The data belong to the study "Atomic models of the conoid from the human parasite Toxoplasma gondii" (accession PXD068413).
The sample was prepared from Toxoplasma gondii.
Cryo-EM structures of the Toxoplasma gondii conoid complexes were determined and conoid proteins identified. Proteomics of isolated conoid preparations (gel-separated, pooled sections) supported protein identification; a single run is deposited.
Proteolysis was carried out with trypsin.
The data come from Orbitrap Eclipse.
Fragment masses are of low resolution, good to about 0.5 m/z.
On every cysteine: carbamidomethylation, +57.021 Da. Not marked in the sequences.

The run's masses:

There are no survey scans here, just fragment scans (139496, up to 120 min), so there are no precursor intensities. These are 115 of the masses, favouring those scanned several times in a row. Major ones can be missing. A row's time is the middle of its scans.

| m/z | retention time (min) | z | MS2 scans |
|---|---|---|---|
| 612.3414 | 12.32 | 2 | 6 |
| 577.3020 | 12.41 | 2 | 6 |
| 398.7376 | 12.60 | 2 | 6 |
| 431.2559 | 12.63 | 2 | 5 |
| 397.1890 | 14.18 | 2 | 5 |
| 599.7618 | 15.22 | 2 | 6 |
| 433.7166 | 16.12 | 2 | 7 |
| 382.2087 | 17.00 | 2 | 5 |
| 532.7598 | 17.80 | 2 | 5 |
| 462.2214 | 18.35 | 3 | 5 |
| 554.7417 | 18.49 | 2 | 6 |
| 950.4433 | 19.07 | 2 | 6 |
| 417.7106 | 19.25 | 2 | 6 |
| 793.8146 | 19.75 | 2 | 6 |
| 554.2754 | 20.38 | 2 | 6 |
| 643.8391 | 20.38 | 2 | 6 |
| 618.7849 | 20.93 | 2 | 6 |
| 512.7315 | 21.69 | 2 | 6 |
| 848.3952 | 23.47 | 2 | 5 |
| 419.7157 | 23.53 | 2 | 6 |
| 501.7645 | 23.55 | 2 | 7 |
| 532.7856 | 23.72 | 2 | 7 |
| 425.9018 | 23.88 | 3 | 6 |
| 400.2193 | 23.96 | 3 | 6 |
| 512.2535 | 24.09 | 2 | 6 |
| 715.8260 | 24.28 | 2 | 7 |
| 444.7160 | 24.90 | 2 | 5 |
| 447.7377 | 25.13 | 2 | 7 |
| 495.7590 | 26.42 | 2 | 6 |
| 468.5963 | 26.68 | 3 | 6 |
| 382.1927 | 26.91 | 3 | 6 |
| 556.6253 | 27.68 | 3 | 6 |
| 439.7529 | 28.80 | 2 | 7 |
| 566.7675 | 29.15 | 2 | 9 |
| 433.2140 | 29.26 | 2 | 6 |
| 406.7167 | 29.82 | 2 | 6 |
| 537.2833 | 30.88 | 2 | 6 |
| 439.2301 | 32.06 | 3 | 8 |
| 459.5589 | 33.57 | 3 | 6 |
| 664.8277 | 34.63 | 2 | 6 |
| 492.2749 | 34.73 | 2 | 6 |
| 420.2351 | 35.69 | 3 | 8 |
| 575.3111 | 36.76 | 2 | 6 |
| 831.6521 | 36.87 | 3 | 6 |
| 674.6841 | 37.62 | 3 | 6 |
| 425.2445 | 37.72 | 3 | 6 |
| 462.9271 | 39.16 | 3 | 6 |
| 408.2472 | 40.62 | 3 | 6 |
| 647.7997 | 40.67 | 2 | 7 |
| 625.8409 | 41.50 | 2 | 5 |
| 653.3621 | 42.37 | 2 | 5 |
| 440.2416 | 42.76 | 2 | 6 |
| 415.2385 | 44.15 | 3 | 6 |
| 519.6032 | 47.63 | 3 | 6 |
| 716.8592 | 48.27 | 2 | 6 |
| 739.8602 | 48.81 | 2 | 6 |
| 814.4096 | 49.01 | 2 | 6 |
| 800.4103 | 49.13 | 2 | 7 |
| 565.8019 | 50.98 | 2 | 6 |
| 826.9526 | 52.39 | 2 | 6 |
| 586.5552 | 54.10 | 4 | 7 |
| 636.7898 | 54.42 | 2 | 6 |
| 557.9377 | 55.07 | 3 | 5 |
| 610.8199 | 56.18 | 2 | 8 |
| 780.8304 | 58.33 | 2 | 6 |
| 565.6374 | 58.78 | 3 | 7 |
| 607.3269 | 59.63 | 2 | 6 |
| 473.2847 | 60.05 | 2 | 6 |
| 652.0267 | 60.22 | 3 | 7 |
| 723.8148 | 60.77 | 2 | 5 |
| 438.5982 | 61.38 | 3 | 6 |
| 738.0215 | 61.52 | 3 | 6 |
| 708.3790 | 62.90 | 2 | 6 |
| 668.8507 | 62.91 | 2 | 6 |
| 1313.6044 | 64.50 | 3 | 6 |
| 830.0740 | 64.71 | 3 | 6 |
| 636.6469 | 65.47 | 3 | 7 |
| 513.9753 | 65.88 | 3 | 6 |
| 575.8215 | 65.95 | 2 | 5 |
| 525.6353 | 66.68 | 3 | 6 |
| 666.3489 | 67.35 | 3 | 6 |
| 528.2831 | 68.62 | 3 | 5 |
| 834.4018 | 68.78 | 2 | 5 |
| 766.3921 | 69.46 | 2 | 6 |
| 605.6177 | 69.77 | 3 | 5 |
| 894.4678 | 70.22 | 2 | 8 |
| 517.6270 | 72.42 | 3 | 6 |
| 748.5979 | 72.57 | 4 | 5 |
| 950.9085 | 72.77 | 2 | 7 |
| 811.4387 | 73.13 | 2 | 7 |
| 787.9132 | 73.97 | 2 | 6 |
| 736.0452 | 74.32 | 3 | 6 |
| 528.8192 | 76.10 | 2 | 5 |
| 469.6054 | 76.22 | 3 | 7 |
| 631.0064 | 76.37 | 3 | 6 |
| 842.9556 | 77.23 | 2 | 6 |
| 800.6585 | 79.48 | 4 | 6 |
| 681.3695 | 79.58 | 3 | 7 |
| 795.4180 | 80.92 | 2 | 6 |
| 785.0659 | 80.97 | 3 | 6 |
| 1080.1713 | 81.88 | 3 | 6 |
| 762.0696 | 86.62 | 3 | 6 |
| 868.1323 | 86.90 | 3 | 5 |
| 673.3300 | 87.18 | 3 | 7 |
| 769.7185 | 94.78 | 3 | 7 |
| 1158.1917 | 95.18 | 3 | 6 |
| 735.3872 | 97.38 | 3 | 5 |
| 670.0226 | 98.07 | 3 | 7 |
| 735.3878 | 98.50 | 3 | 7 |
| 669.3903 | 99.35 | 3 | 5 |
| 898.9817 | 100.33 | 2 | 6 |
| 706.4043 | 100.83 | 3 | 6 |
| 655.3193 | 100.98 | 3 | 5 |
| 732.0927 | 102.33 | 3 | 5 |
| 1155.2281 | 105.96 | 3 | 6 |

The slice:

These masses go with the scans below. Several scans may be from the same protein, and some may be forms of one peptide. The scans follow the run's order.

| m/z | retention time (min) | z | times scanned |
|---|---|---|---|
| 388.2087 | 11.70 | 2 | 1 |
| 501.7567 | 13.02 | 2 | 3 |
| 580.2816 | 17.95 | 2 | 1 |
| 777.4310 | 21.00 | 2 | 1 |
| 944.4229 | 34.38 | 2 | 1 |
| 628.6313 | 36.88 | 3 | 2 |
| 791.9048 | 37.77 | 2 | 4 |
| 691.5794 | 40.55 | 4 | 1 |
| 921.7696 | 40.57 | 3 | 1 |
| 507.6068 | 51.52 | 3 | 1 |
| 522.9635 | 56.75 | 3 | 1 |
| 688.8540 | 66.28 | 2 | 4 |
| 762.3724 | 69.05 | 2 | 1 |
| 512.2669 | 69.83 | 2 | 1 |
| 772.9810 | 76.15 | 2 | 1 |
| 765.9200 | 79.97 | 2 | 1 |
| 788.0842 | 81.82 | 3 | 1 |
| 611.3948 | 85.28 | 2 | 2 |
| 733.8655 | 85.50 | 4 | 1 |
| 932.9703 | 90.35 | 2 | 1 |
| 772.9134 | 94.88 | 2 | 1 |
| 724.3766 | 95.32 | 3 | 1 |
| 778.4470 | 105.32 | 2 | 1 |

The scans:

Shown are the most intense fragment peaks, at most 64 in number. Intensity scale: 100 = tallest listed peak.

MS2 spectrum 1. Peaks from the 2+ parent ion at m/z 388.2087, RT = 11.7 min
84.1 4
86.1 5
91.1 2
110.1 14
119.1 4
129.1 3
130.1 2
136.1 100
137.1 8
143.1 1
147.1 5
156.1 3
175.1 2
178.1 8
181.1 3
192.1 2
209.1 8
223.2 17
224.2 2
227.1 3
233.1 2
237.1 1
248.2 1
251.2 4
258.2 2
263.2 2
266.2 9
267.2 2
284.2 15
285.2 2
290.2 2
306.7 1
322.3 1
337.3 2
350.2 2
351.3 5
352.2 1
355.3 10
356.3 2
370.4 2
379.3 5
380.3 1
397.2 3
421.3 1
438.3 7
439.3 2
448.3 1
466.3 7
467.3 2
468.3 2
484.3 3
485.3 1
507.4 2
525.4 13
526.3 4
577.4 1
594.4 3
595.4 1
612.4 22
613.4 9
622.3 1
Best match: YSGIAHK - 99%
Protein: Ribosomal protein RPL28 (RPL28, S8F371)
Labelled peaks: 147.1: y1 | 284.2: y2 | 355.3: y3 | 525.4: y5 | 612.4: y6 | 251.2: b2 | 129.1: y1-H2O | 266.2: y2-H2O | 594.4: y6-H2O | 223.2: a2 | 379.3: p-H2O²⁺ | 86.1: L/I immonium | 110.1: H immonium | 356.3: y3+i | 526.3: y5+i | 595.4: y6-H2O+i | 613.4: y6+i

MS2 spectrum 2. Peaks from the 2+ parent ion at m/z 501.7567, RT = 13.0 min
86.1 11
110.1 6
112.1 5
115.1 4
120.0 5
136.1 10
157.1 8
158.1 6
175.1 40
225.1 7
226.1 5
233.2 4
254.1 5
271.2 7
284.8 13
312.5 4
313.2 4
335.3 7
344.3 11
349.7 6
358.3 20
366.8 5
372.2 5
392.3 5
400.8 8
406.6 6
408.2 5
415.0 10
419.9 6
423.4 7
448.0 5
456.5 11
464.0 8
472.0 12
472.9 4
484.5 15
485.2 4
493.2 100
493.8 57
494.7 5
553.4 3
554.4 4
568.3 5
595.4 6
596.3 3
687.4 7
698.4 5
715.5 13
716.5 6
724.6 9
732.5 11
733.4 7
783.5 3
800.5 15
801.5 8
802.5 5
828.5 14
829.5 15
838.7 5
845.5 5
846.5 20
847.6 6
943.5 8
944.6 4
Best match: RNHCFIR - 98%
Protein: Ribosomal protein RPL28 (RPL28, S8F371)
Labelled peaks: 175.1: y1 | 595.4: y4 | 732.5: y5 | 366.8: y5²⁺ | 846.5: y6 | 408.2: b3 | 568.3: b4 | 284.8: b4²⁺ | 828.5: b6 | 415.0: b6²⁺ | 157.1: y1-H2O | 829.5: y6-NH3 | 254.1: b2-NH3 | 698.4: b5-NH3 | 687.4: a5 | 800.5: a6 | 715.5: b5 or y5-NH3 | 493.2: p-H2O²⁺ | 86.1: L/I immonium | 110.1: H immonium | 847.6: y6+i

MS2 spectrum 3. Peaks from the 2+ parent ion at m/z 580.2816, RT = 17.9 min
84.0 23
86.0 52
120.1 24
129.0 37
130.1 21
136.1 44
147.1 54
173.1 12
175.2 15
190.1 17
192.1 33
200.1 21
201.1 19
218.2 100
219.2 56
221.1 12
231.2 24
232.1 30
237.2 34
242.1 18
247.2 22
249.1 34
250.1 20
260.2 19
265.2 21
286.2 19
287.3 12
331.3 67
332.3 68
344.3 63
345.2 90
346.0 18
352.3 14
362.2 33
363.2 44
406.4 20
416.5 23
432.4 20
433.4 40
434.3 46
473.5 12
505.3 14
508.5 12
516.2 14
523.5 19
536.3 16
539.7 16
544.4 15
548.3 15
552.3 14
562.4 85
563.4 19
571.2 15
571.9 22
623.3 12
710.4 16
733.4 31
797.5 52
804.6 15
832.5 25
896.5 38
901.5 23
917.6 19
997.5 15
Best match: no reliable match

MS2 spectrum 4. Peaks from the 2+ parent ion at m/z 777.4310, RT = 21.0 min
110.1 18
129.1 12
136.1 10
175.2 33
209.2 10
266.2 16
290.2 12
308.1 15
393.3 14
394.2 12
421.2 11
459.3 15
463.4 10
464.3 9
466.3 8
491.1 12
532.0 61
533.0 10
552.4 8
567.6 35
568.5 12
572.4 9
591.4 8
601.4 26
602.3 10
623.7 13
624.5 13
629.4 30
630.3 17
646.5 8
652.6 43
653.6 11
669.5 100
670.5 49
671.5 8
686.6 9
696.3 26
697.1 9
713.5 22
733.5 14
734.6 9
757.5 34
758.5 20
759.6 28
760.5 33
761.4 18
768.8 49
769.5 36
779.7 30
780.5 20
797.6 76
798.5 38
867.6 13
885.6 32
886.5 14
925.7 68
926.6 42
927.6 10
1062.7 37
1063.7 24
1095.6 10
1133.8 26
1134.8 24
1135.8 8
Relative to scan 1, the neutral mass is about 778.44 Da heavier. Shifted by that mass: that scan's y1 to 925.7 (y8 here), y2 to 1062.7 (y9 here), y3 to 1133.8 (y10 here).
Best match: YSGIAHKQPLGLNR - 99%
Protein: Ribosomal protein RPL28 (RPL28, S8F371)
Labelled peaks: 175.2: y1 | 459.3: y4 | 572.4: y5 | 669.5: y6 | 797.6: y7 | 925.7: y8 | 463.4: y8²⁺ | 1062.7: y9 | 532.0: y9²⁺ | 1133.8: y10 | 567.6: y10²⁺ | 652.6: y12²⁺ | 696.3: y13²⁺ | 308.1: b3 | 421.2: b4 | 629.4: b6 | 757.5: b7 | 885.6: b8 | 1095.6: b10 | 290.2: b3-H2O | 867.6: b8-H2O | 393.3: a4 | 601.4: a6 | 768.8: p-H2O²⁺ | 110.1: H immonium | 630.3: b6+i | 670.5: y6+i | 758.5: b7+i | 798.5: y7+i | 886.5: b8+i | 926.6: y8+i | 1063.7: y9+i

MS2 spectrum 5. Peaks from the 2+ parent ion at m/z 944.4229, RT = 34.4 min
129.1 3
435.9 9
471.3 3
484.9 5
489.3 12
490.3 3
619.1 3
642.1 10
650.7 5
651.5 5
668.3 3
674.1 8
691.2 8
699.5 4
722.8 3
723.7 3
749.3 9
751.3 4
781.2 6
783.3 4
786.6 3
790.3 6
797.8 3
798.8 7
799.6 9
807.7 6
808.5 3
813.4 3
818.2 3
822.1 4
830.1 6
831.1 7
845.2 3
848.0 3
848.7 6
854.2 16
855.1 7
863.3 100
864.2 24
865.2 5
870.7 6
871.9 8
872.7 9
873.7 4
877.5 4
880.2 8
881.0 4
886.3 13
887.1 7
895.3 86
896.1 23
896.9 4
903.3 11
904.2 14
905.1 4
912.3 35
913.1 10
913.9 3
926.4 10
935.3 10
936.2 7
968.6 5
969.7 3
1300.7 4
Best match: not identified

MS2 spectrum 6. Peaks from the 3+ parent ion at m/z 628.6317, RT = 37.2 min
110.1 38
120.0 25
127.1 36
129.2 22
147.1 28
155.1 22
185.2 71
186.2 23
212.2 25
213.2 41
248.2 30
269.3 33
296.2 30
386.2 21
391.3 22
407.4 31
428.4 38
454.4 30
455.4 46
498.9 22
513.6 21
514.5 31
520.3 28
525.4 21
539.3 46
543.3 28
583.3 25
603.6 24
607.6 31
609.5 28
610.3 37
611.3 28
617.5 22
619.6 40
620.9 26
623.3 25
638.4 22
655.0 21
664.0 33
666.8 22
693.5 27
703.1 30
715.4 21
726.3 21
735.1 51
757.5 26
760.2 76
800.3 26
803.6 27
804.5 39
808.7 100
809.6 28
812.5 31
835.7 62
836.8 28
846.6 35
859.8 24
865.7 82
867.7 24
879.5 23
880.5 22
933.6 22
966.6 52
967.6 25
Best match: GPGGPPGNHFGPPGDDVGPR - 99%
Protein: U1 zinc finger protein (TGME49_306380, A0A125YKU2)
Labelled peaks: 428.4: y4 | 543.3: y5 | 715.4: y7 | 812.5: y8 | 966.6: y10 | 760.2: y15²⁺ | 808.7: y16²⁺ | 865.7: y18²⁺ | 155.1: b2 | 212.2: b3 | 269.3: b4 | 520.3: b7 | 525.4: y5-H2O | 127.1: a2 | 110.1: H immonium | 120.0: F immonium | 967.6: y10+i

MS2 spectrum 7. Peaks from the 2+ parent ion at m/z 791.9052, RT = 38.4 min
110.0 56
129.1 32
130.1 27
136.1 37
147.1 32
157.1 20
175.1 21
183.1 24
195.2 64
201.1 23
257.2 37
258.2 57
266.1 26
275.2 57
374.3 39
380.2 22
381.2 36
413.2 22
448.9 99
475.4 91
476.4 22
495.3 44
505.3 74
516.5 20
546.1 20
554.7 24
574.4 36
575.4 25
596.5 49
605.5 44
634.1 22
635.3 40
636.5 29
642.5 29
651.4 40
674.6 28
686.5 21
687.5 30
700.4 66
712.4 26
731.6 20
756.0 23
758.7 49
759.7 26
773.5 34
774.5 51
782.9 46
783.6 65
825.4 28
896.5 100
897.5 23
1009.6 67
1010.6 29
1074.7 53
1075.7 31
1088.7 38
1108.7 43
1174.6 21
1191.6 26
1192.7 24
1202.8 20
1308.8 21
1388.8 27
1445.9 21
Best match: HGANN(deam)GCIALVTVQK - 75%; or HGAN(deam)NGCIALVTVQK - 25%
The doubt is over which residue is modified.
Protein: Ribosomal protein RPL28 (RPL28, S8F371)
Labelled peaks, taking the likeliest candidate: 147.1: y1 | 275.2: y2 | 374.3: y3 | 475.4: y4 | 574.4: y5 | 687.5: y6 | 758.7: y7 | 516.5: y9²⁺ | 1088.7: y10 | 1388.8: y13 | 1445.9: y14 | 195.2: b2 | 266.1: b3 | 380.2: b4 | 495.3: b5 | 712.4: b7 | 825.4: b8 | 413.2: b8²⁺ | 896.5: b9 | 448.9: b9²⁺ | 1009.6: b10 | 505.3: b10²⁺ | 1108.7: b11 | 605.5: b12²⁺ | 1308.8: b13 | 257.2: y2-H2O | 1191.6: b12-H2O | 782.9: p-H2O²⁺ | 476.4: y4+i | 759.7: y7+i | 897.5: b9+i | 1010.6: b10+i

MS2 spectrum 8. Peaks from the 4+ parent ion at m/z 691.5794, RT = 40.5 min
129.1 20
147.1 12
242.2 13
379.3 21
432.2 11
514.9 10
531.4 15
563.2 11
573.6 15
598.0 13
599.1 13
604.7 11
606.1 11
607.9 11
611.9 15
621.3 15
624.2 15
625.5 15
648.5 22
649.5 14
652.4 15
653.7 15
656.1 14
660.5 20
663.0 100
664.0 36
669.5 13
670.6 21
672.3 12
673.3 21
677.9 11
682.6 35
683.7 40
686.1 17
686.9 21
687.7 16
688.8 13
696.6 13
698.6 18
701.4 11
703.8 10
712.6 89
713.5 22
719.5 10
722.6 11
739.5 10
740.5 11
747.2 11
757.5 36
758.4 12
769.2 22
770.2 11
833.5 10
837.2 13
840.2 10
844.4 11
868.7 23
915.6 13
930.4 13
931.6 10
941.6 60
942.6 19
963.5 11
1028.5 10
Best match: LGHCRPCADEQVLQASPSPEVAEGR - 99%
Protein: Transmembrane protein (TGME49_253370, S8GTD8)
Labelled peaks: 432.2: y4 | 531.4: y5 | 660.5: y6 | 757.5: y7 | 844.4: y8 | 941.6: y9 | 1028.5: y10 | 624.2: b5 | 663.0: b11²⁺ | 712.6: b12²⁺ | 769.2: b13²⁺ | 868.7: b15²⁺ | 758.4: y7+i | 942.6: y9+i

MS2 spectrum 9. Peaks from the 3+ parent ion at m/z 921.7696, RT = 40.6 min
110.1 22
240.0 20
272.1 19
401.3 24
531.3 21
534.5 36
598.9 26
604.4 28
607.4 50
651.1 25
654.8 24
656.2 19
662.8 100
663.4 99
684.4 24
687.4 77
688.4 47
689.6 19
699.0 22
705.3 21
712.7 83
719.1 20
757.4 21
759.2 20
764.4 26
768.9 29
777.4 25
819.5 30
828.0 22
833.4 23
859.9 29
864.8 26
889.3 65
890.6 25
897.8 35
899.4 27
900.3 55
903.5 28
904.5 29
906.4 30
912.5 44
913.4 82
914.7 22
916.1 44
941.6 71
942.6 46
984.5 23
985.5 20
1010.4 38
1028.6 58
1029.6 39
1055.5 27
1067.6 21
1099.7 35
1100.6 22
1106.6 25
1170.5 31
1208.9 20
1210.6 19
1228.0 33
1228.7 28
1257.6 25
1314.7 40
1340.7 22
The same neutral mass as scan 8, at another charge and at about the same time. Shared peaks include scan 8's b11²⁺, b12²⁺, b13²⁺, y5, y7, y9 and y10.
Best match: LGHCRPCADEQVLQASPSPEVAEGR - 99%
Protein: Transmembrane protein (TGME49_253370, S8GTD8)
Labelled peaks: 531.3: y5 | 757.4: y7 | 941.6: y9 | 1028.6: y10 | 1099.7: y11 | 1340.7: y13 | 906.4: y17²⁺ | 1228.7: y22²⁺ | 819.5: y22³⁺ | 1067.6: b9 | 534.5: b9²⁺ | 598.9: b10²⁺ | 662.8: b11²⁺ | 712.7: b12²⁺ | 768.9: b13²⁺ | 1210.6: y12-NH3 | 1257.6: b23-H2O²⁺ | 916.1: p-H2O³⁺ | 110.1: H immonium | 942.6: y9+i | 1029.6: y10+i | 1100.6: y11+i

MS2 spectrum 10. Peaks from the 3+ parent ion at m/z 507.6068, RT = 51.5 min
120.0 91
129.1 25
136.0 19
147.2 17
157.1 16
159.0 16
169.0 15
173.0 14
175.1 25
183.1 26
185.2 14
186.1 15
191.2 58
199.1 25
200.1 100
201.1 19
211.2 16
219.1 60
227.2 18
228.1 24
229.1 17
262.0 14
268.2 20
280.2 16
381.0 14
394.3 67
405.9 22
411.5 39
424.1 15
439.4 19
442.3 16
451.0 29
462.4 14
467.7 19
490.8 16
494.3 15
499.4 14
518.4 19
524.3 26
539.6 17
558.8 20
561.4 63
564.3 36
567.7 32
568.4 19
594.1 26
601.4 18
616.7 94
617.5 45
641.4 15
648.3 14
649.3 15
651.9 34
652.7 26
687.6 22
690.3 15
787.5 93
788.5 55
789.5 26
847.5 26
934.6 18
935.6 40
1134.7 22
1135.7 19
Best match: FAAPSLSSLESQKR - 99%
Protein: Transmembrane protein (TGME49_253370, S8GTD8)
Labelled peaks: 175.1: y1 | 518.4: y4 | 847.5: y7 | 424.1: y7²⁺ | 934.6: y8 | 467.7: y8²⁺ | 524.3: y9²⁺ | 1134.7: y10 | 567.7: y10²⁺ | 616.7: y11²⁺ | 411.5: y11³⁺ | 651.9: y12²⁺ | 687.6: y13²⁺ | 219.1: b2 | 157.1: y1-H2O | 191.2: a2 | 381.0: y6²⁺ or b8²⁺ | 120.0: F immonium | 1135.7: y10+i

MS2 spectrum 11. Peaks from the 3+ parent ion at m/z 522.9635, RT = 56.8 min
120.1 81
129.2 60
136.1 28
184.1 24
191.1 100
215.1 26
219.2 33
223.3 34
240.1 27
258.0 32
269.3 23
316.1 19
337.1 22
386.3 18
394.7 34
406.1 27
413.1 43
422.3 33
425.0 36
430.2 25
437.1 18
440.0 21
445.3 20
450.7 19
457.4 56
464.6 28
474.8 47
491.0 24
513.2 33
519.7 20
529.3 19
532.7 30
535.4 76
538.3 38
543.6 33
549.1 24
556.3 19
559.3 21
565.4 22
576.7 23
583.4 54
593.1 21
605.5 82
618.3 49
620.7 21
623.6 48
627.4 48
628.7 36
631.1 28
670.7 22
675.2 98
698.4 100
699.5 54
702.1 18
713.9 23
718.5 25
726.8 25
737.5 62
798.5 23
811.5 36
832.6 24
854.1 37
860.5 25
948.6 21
Best match: AFISVTHLAPQVQR - 99%
Protein: Transmembrane protein (TGME49_253370, S8GTD8)
Labelled peaks: 627.4: y5 | 698.4: y6 | 811.5: y7 | 948.6: y8 | 474.8: y8²⁺ | 618.3: y11²⁺ | 675.2: y12²⁺ | 219.2: b2 | 519.7: b10²⁺ | 583.4: b11²⁺ | 191.1: a2 | 120.1: F immonium | 699.5: y6+i

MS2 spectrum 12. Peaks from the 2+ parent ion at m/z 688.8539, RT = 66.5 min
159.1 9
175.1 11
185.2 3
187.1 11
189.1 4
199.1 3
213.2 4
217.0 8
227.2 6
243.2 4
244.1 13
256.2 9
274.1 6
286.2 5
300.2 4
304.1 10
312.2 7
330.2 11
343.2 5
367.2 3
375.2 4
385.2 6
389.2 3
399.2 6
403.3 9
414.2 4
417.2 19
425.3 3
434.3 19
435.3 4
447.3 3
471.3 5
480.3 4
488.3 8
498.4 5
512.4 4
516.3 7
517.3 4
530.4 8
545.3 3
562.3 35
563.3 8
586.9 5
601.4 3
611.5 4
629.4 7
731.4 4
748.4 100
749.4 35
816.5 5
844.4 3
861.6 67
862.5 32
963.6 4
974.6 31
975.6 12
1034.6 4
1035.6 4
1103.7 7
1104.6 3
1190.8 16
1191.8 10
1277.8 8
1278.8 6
Best match: VSSELLWQCVR - 99%
Protein: Ribosomal protein RPL28 (RPL28, S8F371)
Labelled peaks: 175.1: y1 | 434.3: y3 | 562.3: y4 | 748.4: y5 | 861.6: y6 | 974.6: y7 | 1190.8: y9 | 1277.8: y10 | 187.1: b2 | 403.3: b4 | 516.3: b5 | 629.4: b6 | 417.2: y3-NH3 | 545.3: y4-NH3 | 731.4: y5-NH3 | 256.2: b3-H2O | 385.2: b4-H2O | 498.4: b5-H2O | 611.5: b6-H2O | 375.2: a4 | 601.4: a6 | 435.3: y3+i | 563.3: y4+i | 749.4: y5+i | 862.5: y6+i | 975.6: y7+i | 1191.8: y9+i | 1278.8: y10+i

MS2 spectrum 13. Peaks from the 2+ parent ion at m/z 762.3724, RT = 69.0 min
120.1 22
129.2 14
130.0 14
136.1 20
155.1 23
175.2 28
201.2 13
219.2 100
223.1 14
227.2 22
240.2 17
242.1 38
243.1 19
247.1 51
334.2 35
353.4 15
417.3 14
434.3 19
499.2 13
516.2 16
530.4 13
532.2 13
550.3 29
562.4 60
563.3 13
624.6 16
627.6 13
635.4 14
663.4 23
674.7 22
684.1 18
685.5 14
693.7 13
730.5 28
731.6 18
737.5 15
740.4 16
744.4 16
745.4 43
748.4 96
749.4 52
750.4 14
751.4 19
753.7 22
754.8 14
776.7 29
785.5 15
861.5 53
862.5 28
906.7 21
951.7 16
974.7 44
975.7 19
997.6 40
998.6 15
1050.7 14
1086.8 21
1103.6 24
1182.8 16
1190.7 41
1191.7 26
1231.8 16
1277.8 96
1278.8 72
Against scan 12, the neutral mass is about 147.04 Da heavier. Shared peaks include scan 12's y1, y3, y4, y5, y6, y7, y9 and y10. Shifted by that mass: that scan's b2 to 334.2 (b3 here), b4 to 550.3 (b5 here), b5 to 663.4 (b6 here).
Best match: M(ox)VSSELLWQCVR - 99%
Protein: Ribosomal protein RPL28 (RPL28, S8F371)
Labelled peaks: 175.2: y1 | 434.3: y3 | 562.4: y4 | 748.4: y5 | 861.5: y6 | 974.7: y7 | 1103.6: y8 | 1190.7: y9 | 1277.8: y10 | 247.1: b2 | 334.2: b3 | 550.3: b5 | 663.4: b6 | 417.3: y3-NH3 | 730.5: y5-H2O | 532.2: b5-H2O | 120.1: a1 | 219.2: a2 | 635.4: a6 | 753.7: p-H2O²⁺ | 563.3: y4+i | 749.4: y5+i | 862.5: y6+i | 975.7: y7+i | 1191.7: y9+i | 1278.8: y10+i

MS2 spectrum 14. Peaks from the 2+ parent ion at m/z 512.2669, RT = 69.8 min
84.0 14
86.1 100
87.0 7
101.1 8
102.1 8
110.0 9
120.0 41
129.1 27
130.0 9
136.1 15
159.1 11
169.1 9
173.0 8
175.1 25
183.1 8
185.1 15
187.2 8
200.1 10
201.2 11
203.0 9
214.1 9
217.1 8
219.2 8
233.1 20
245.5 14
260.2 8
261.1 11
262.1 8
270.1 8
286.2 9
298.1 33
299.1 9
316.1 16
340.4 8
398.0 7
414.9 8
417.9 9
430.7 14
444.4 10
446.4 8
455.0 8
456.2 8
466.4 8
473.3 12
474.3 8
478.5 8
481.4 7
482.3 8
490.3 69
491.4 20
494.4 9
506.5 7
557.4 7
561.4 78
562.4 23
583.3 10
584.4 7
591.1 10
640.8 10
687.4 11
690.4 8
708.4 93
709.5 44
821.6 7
Best match: DSLFAPAFR - 95%
Protein: Transmembrane protein (TGME49_253370, S8GTD8)
Labelled peaks: 490.3: y4 | 561.4: y5 | 708.4: y6 | 455.0: y8²⁺ | 203.0: b2 | 316.1: b3 | 473.3: y4-NH3 | 690.4: y6-H2O | 185.1: b2-H2O | 298.1: b3-H2O | 175.1: y1 or a2 | 86.1: L/I immonium | 120.0: F immonium | 491.4: y4+i | 562.4: y5+i | 709.5: y6+i

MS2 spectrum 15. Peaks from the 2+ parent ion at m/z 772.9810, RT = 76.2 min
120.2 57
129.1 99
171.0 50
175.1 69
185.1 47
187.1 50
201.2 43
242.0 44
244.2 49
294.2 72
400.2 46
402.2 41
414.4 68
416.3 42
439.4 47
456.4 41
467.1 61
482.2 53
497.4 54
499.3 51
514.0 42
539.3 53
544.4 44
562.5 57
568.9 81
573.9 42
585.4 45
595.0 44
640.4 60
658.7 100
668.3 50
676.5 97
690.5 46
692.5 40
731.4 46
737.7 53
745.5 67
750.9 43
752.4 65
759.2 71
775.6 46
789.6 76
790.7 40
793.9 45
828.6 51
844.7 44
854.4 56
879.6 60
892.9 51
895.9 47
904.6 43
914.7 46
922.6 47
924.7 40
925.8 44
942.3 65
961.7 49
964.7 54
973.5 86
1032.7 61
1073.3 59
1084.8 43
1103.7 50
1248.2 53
Best match: IGASLAALQPHLLLK - 90%
Protein: Transmembrane protein (TGME49_253370, S8GTD8)
Labelled peaks: 961.7: y8 | 1032.7: y9 | 1103.7: y10 | 171.0: b2 | 242.0: b3 | 922.6: b10 | 129.1: y1-H2O

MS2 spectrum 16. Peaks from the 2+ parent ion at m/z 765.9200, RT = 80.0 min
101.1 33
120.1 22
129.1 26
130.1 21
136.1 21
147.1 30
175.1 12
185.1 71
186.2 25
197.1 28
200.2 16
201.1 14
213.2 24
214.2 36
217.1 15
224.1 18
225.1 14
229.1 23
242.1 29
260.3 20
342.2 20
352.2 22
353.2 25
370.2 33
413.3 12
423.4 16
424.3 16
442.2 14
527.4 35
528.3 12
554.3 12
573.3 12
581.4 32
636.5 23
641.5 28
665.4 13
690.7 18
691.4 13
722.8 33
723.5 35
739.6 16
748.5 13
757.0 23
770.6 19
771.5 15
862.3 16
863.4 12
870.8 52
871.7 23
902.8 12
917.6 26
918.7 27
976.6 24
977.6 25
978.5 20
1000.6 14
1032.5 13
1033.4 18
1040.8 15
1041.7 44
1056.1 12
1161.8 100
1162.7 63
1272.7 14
Best match: QLQPFFENPGLIK - 99%
Protein: Transmembrane protein (TGME49_253370, S8GTD8)
Labelled peaks: 147.1: y1 | 260.3: y2 | 527.4: y5 | 641.5: y6 | 770.6: y7 | 917.6: y8 | 1161.8: y10 | 581.4: y10²⁺ | 242.1: b2 | 370.2: b3 | 129.1: y1-H2O | 413.3: y4-NH3 | 1272.7: y11-NH3 | 224.1: b2-H2O | 352.2: b3-H2O | 353.2: b3-NH3 | 101.1: a1 | 214.2: a2 | 342.2: a3 | 976.6: a8 | 757.0: p-H2O²⁺ | 120.1: F immonium | 528.3: y5+i | 1162.7: y10+i

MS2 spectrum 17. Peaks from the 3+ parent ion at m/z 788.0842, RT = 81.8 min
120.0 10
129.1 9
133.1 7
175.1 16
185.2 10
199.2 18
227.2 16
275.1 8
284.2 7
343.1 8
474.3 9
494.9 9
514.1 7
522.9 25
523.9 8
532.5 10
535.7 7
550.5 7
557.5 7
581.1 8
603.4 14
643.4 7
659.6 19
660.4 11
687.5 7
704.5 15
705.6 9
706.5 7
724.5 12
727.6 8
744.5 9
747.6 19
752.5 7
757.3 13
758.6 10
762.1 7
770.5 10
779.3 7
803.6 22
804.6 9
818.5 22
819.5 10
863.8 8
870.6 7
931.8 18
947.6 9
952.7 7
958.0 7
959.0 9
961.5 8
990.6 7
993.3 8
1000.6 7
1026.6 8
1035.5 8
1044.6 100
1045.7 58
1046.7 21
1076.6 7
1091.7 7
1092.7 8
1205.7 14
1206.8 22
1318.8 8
Best match: LLLQHVVGACNIPEASWAIDR - 99%
Protein: Transmembrane protein (TGME49_253370, S8GTD8)
Labelled peaks: 175.1: y1 | 474.3: y4 | 660.4: y5 | 747.6: y6 | 818.5: y7 | 947.6: y8 | 1044.6: y9 | 522.9: y9²⁺ | 227.2: b2 | 704.5: b6 | 803.6: b7 | 931.8: b9 | 1091.7: b10 | 1205.7: b11 | 603.4: b11²⁺ | 1318.8: b12 | 643.4: y5-NH3 | 1026.6: y9-H2O | 870.6: y16-H2O²⁺ | 687.5: b6-NH3 | 199.2: a2 | 804.6: b7+i | 819.5: y7+i | 1045.7: y9+i

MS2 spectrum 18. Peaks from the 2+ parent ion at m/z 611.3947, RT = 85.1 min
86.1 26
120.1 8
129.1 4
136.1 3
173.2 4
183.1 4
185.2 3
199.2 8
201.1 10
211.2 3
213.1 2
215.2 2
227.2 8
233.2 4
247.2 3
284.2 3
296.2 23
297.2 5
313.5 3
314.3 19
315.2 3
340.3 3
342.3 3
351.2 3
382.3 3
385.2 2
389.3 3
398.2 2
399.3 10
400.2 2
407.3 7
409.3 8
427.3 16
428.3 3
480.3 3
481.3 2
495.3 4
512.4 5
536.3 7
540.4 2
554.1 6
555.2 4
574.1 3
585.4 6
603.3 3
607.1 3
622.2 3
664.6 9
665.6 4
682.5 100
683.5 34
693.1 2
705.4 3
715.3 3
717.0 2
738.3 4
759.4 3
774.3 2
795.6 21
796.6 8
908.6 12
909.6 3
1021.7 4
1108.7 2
Best match: LSLLIPPVIEK - 99%
Protein: Transmembrane protein (TGME49_253370, S8GTD8)
Labelled peaks: 389.3: y3 | 585.4: y5 | 682.5: y6 | 795.6: y7 | 908.6: y8 | 1021.7: y9 | 1108.7: y10 | 201.1: b2 | 314.3: b3 | 427.3: b4 | 540.4: b5 | 129.1: y1-H2O | 183.1: b2-H2O | 296.2: b3-H2O | 409.3: b4-H2O | 173.2: a2 | 399.3: a4 | 512.4: a5 | 428.3: b4+i | 683.5: y6+i | 796.6: y7+i | 909.6: y8+i

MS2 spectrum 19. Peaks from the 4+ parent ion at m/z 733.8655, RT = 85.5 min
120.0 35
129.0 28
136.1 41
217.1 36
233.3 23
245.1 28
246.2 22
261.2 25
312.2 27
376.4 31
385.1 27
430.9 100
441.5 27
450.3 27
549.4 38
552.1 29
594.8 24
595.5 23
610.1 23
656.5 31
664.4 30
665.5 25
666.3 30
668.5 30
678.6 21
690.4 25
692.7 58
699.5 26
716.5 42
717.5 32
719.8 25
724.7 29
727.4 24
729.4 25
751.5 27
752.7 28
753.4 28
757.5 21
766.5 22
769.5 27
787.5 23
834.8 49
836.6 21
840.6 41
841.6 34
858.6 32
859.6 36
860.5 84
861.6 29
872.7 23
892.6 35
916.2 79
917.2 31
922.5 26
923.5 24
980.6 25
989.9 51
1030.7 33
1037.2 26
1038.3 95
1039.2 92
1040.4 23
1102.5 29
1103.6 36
Best match: EKDIEATAPFYYSSHYGLPVDVGFVK - 99%
Protein: Transmembrane protein (TGME49_253370, S8GTD8)
Labelled peaks: 450.3: y4 | 549.4: y5 | 664.4: y6 | 860.5: y8 | 430.9: y8²⁺ | 1030.7: y10 | 834.8: y15²⁺ | 916.2: y16²⁺ | 989.9: y17²⁺ | 1038.3: y18²⁺ | 692.7: y18³⁺ | 892.6: y24³⁺ | 787.5: b7 | 858.6: b8 | 1102.5: b10 | 552.1: b10²⁺ | 1037.2: b18²⁺ | 769.5: b7-H2O | 980.6: b17²⁺ or y17-H2O²⁺ | 120.0: F immonium | 136.1: Y immonium | 861.6: y8+i

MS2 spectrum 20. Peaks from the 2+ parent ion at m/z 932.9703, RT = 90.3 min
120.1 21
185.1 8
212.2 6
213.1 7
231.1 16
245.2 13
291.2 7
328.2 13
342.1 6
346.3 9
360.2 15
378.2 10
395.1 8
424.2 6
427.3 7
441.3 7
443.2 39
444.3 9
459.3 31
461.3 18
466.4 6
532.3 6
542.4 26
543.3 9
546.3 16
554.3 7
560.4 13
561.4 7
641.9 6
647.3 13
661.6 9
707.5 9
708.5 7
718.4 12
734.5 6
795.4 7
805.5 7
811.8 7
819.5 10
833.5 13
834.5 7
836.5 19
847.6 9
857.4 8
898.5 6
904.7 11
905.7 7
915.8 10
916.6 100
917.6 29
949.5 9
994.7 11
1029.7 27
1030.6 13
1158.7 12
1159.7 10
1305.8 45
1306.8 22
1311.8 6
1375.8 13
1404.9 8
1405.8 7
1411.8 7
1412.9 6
Best match: DPFTVFELPTATSPASGK - 99%
Protein: Transmembrane protein (TGME49_253370, S8GTD8)
Labelled peaks: 291.2: y3 | 459.3: y5 | 546.3: y6 | 647.3: y7 | 718.4: y8 | 819.5: y9 | 916.6: y10 | 1029.7: y11 | 1158.7: y12 | 1305.8: y13 | 1404.9: y14 | 213.1: b2 | 360.2: b3 | 461.3: b4 | 560.4: b5 | 707.5: b6 | 836.5: b7 | 949.5: b8 | 441.3: y5-H2O | 898.5: y10-H2O | 342.1: b3-H2O | 443.2: b4-H2O | 542.4: b5-H2O | 185.1: a2 | 532.3: a5 | 120.1: F immonium | 444.3: b4-H2O+i | 543.3: b5-H2O+i | 917.6: y10+i | 1030.6: y11+i | 1159.7: y12+i | 1306.8: y13+i | 1405.8: y14+i

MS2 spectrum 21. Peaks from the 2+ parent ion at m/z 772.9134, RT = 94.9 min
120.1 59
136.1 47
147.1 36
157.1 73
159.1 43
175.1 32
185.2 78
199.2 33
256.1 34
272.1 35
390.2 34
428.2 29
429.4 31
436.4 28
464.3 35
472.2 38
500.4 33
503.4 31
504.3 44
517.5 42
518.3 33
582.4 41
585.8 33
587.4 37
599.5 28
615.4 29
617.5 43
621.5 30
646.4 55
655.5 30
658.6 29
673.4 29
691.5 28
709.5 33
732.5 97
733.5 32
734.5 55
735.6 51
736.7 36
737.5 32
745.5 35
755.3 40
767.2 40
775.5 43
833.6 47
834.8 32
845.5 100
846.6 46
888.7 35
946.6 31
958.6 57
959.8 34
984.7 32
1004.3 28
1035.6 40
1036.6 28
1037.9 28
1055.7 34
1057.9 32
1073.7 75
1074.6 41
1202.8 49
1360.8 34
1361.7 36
Best match: ALSAEDLLDLSELR - 99%
Protein: DNL zinc finger protein (TGME49_260340, S8GLQ6)
Labelled peaks: 175.1: y1 | 504.3: y4 | 617.5: y5 | 732.5: y6 | 845.5: y7 | 958.6: y8 | 1073.7: y9 | 1202.8: y10 | 1360.8: y12 | 185.2: b2 | 272.1: b3 | 472.2: b5 | 587.4: b6 | 599.5: y5-H2O | 157.1: a2 or y1-H2O | 733.5: y6+i | 846.6: y7+i | 959.8: y8+i | 1074.6: y9+i | 1361.7: y12+i

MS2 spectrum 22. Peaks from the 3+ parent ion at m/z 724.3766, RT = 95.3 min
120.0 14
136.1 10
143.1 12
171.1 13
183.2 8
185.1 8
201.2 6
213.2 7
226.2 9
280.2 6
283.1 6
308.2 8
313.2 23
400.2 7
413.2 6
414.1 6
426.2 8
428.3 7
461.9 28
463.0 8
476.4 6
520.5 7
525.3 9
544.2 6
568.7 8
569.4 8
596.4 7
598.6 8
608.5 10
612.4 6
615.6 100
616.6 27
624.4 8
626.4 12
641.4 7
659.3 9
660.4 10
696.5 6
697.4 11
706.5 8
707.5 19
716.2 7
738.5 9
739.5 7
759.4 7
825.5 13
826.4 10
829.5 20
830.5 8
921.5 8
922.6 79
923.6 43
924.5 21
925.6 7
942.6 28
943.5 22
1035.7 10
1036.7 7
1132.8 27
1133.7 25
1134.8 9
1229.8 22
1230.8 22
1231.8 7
Best match: AVLDGSGDNLPPLPSYVFGPR - 99%
Protein: Transmembrane protein (TGME49_253370, S8GTD8)
Labelled peaks: 476.4: y4 | 738.5: y6 | 825.5: y7 | 413.2: y7²⁺ | 922.6: y8 | 461.9: y8²⁺ | 1035.7: y9 | 1132.8: y10 | 1229.8: y11 | 615.6: y11²⁺ | 171.1: b2 | 829.5: b9 | 942.6: b10 | 520.5: b11²⁺ | 525.3: b6-H2O | 697.4: b8-H2O | 143.1: a2 | 120.0: F immonium | 136.1: Y immonium | 830.5: b9+i | 923.6: y8+i | 1036.7: y9+i

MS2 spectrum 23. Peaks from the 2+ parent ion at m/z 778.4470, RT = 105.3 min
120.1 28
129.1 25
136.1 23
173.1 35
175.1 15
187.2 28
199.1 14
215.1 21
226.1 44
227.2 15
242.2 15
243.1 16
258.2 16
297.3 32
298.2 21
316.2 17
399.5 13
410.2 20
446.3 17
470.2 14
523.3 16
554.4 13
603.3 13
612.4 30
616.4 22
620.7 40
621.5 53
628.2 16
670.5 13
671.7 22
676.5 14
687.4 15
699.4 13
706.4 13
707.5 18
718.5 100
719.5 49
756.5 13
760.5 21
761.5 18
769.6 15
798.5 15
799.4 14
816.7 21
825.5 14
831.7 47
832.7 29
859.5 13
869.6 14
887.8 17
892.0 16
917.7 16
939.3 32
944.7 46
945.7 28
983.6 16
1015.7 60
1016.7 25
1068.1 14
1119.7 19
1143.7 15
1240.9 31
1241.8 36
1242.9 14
Best match: DVTPQALLPLFSVR - 99%
Protein: molybdopterin adenylyltransferase (TGME49_293480, A0A125YLI8)
Labelled peaks: 175.1: y1 | 621.5: y5 | 718.5: y6 | 831.7: y7 | 944.7: y8 | 1015.7: y9 | 1143.7: y10 | 1240.9: y11 | 671.7: y12²⁺ | 215.1: b2 | 316.2: b3 | 612.4: b6 | 523.3: b5-H2O | 707.5: b7-H2O | 187.2: a2 | 769.6: p-H2O²⁺ | 120.1: F immonium | 719.5: y6+i | 832.7: y7+i | 945.7: y8+i | 1016.7: y9+i

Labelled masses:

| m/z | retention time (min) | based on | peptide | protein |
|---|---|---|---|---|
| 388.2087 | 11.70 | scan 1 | YSGIAHK | RPL28 |
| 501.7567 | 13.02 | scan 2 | RNHCFIR | RPL28 |
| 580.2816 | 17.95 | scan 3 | unassigned | - |
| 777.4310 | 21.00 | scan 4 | YSGIAHKQPLGLNR | RPL28 |
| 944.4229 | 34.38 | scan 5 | unassigned | - |
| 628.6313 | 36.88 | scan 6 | GPGGPPGNHFGPPGDDVGPR | U1 zinc finger protein (A0A125YKU2) |
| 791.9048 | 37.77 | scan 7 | HGANN(deam)GCIALVTVQK (site uncertain) | RPL28 |
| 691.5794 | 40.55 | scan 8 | LGHCRPCADEQVLQASPSPEVAEGR | Transmembrane protein (S8GTD8) |
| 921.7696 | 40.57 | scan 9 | LGHCRPCADEQVLQASPSPEVAEGR | Transmembrane protein (S8GTD8) |
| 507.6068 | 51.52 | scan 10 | FAAPSLSSLESQKR | Transmembrane protein (S8GTD8) |
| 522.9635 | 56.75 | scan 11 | AFISVTHLAPQVQR | Transmembrane protein (S8GTD8) |
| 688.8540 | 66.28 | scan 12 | VSSELLWQCVR | RPL28 |
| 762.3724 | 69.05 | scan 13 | M(ox)VSSELLWQCVR | RPL28 |
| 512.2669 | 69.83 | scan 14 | DSLFAPAFR | Transmembrane protein (S8GTD8) |
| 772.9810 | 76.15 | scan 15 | IGASLAALQPHLLLK | Transmembrane protein (S8GTD8) |
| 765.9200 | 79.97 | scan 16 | QLQPFFENPGLIK | Transmembrane protein (S8GTD8) |
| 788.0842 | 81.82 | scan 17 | LLLQHVVGACNIPEASWAIDR | Transmembrane protein (S8GTD8) |
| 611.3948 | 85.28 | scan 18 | LSLLIPPVIEK | Transmembrane protein (S8GTD8) |
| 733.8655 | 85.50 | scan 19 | EKDIEATAPFYYSSHYGLPVDVGFVK | Transmembrane protein (S8GTD8) |
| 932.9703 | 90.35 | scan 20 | DPFTVFELPTATSPASGK | Transmembrane protein (S8GTD8) |
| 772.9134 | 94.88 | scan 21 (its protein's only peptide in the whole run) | ALSAEDLLDLSELR | DNL zinc finger protein (S8GLQ6) (rests on one peptide) |
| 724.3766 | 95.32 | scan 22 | AVLDGSGDNLPPLPSYVFGPR | Transmembrane protein (S8GTD8) |
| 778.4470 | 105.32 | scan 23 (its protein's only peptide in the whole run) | DVTPQALLPLFSVR | molybdopterin adenylyltransferase (A0A125YLI8) (rests on one peptide) |

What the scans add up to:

- Scans 1, 2, 4, 7, 12 and 13: 6 peptides of Ribosomal protein RPL28 (RPL28, S8F371). These scans cover residues 1-19 and 41-69 of its 129 residues.
- Scans 8, 9, 10, 11, 14, 15, 16, 17, 18, 19, 20 and 22: 11 peptides of Transmembrane protein (TGME49_253370, S8GTD8). These scans cover residues 182-195, 421-435, 561-586, 720-733, 775-799, 891-903, 933-953, 1026-1046, 1292-1309, 1412-1422 and 1663-1671 of its 1981 residues.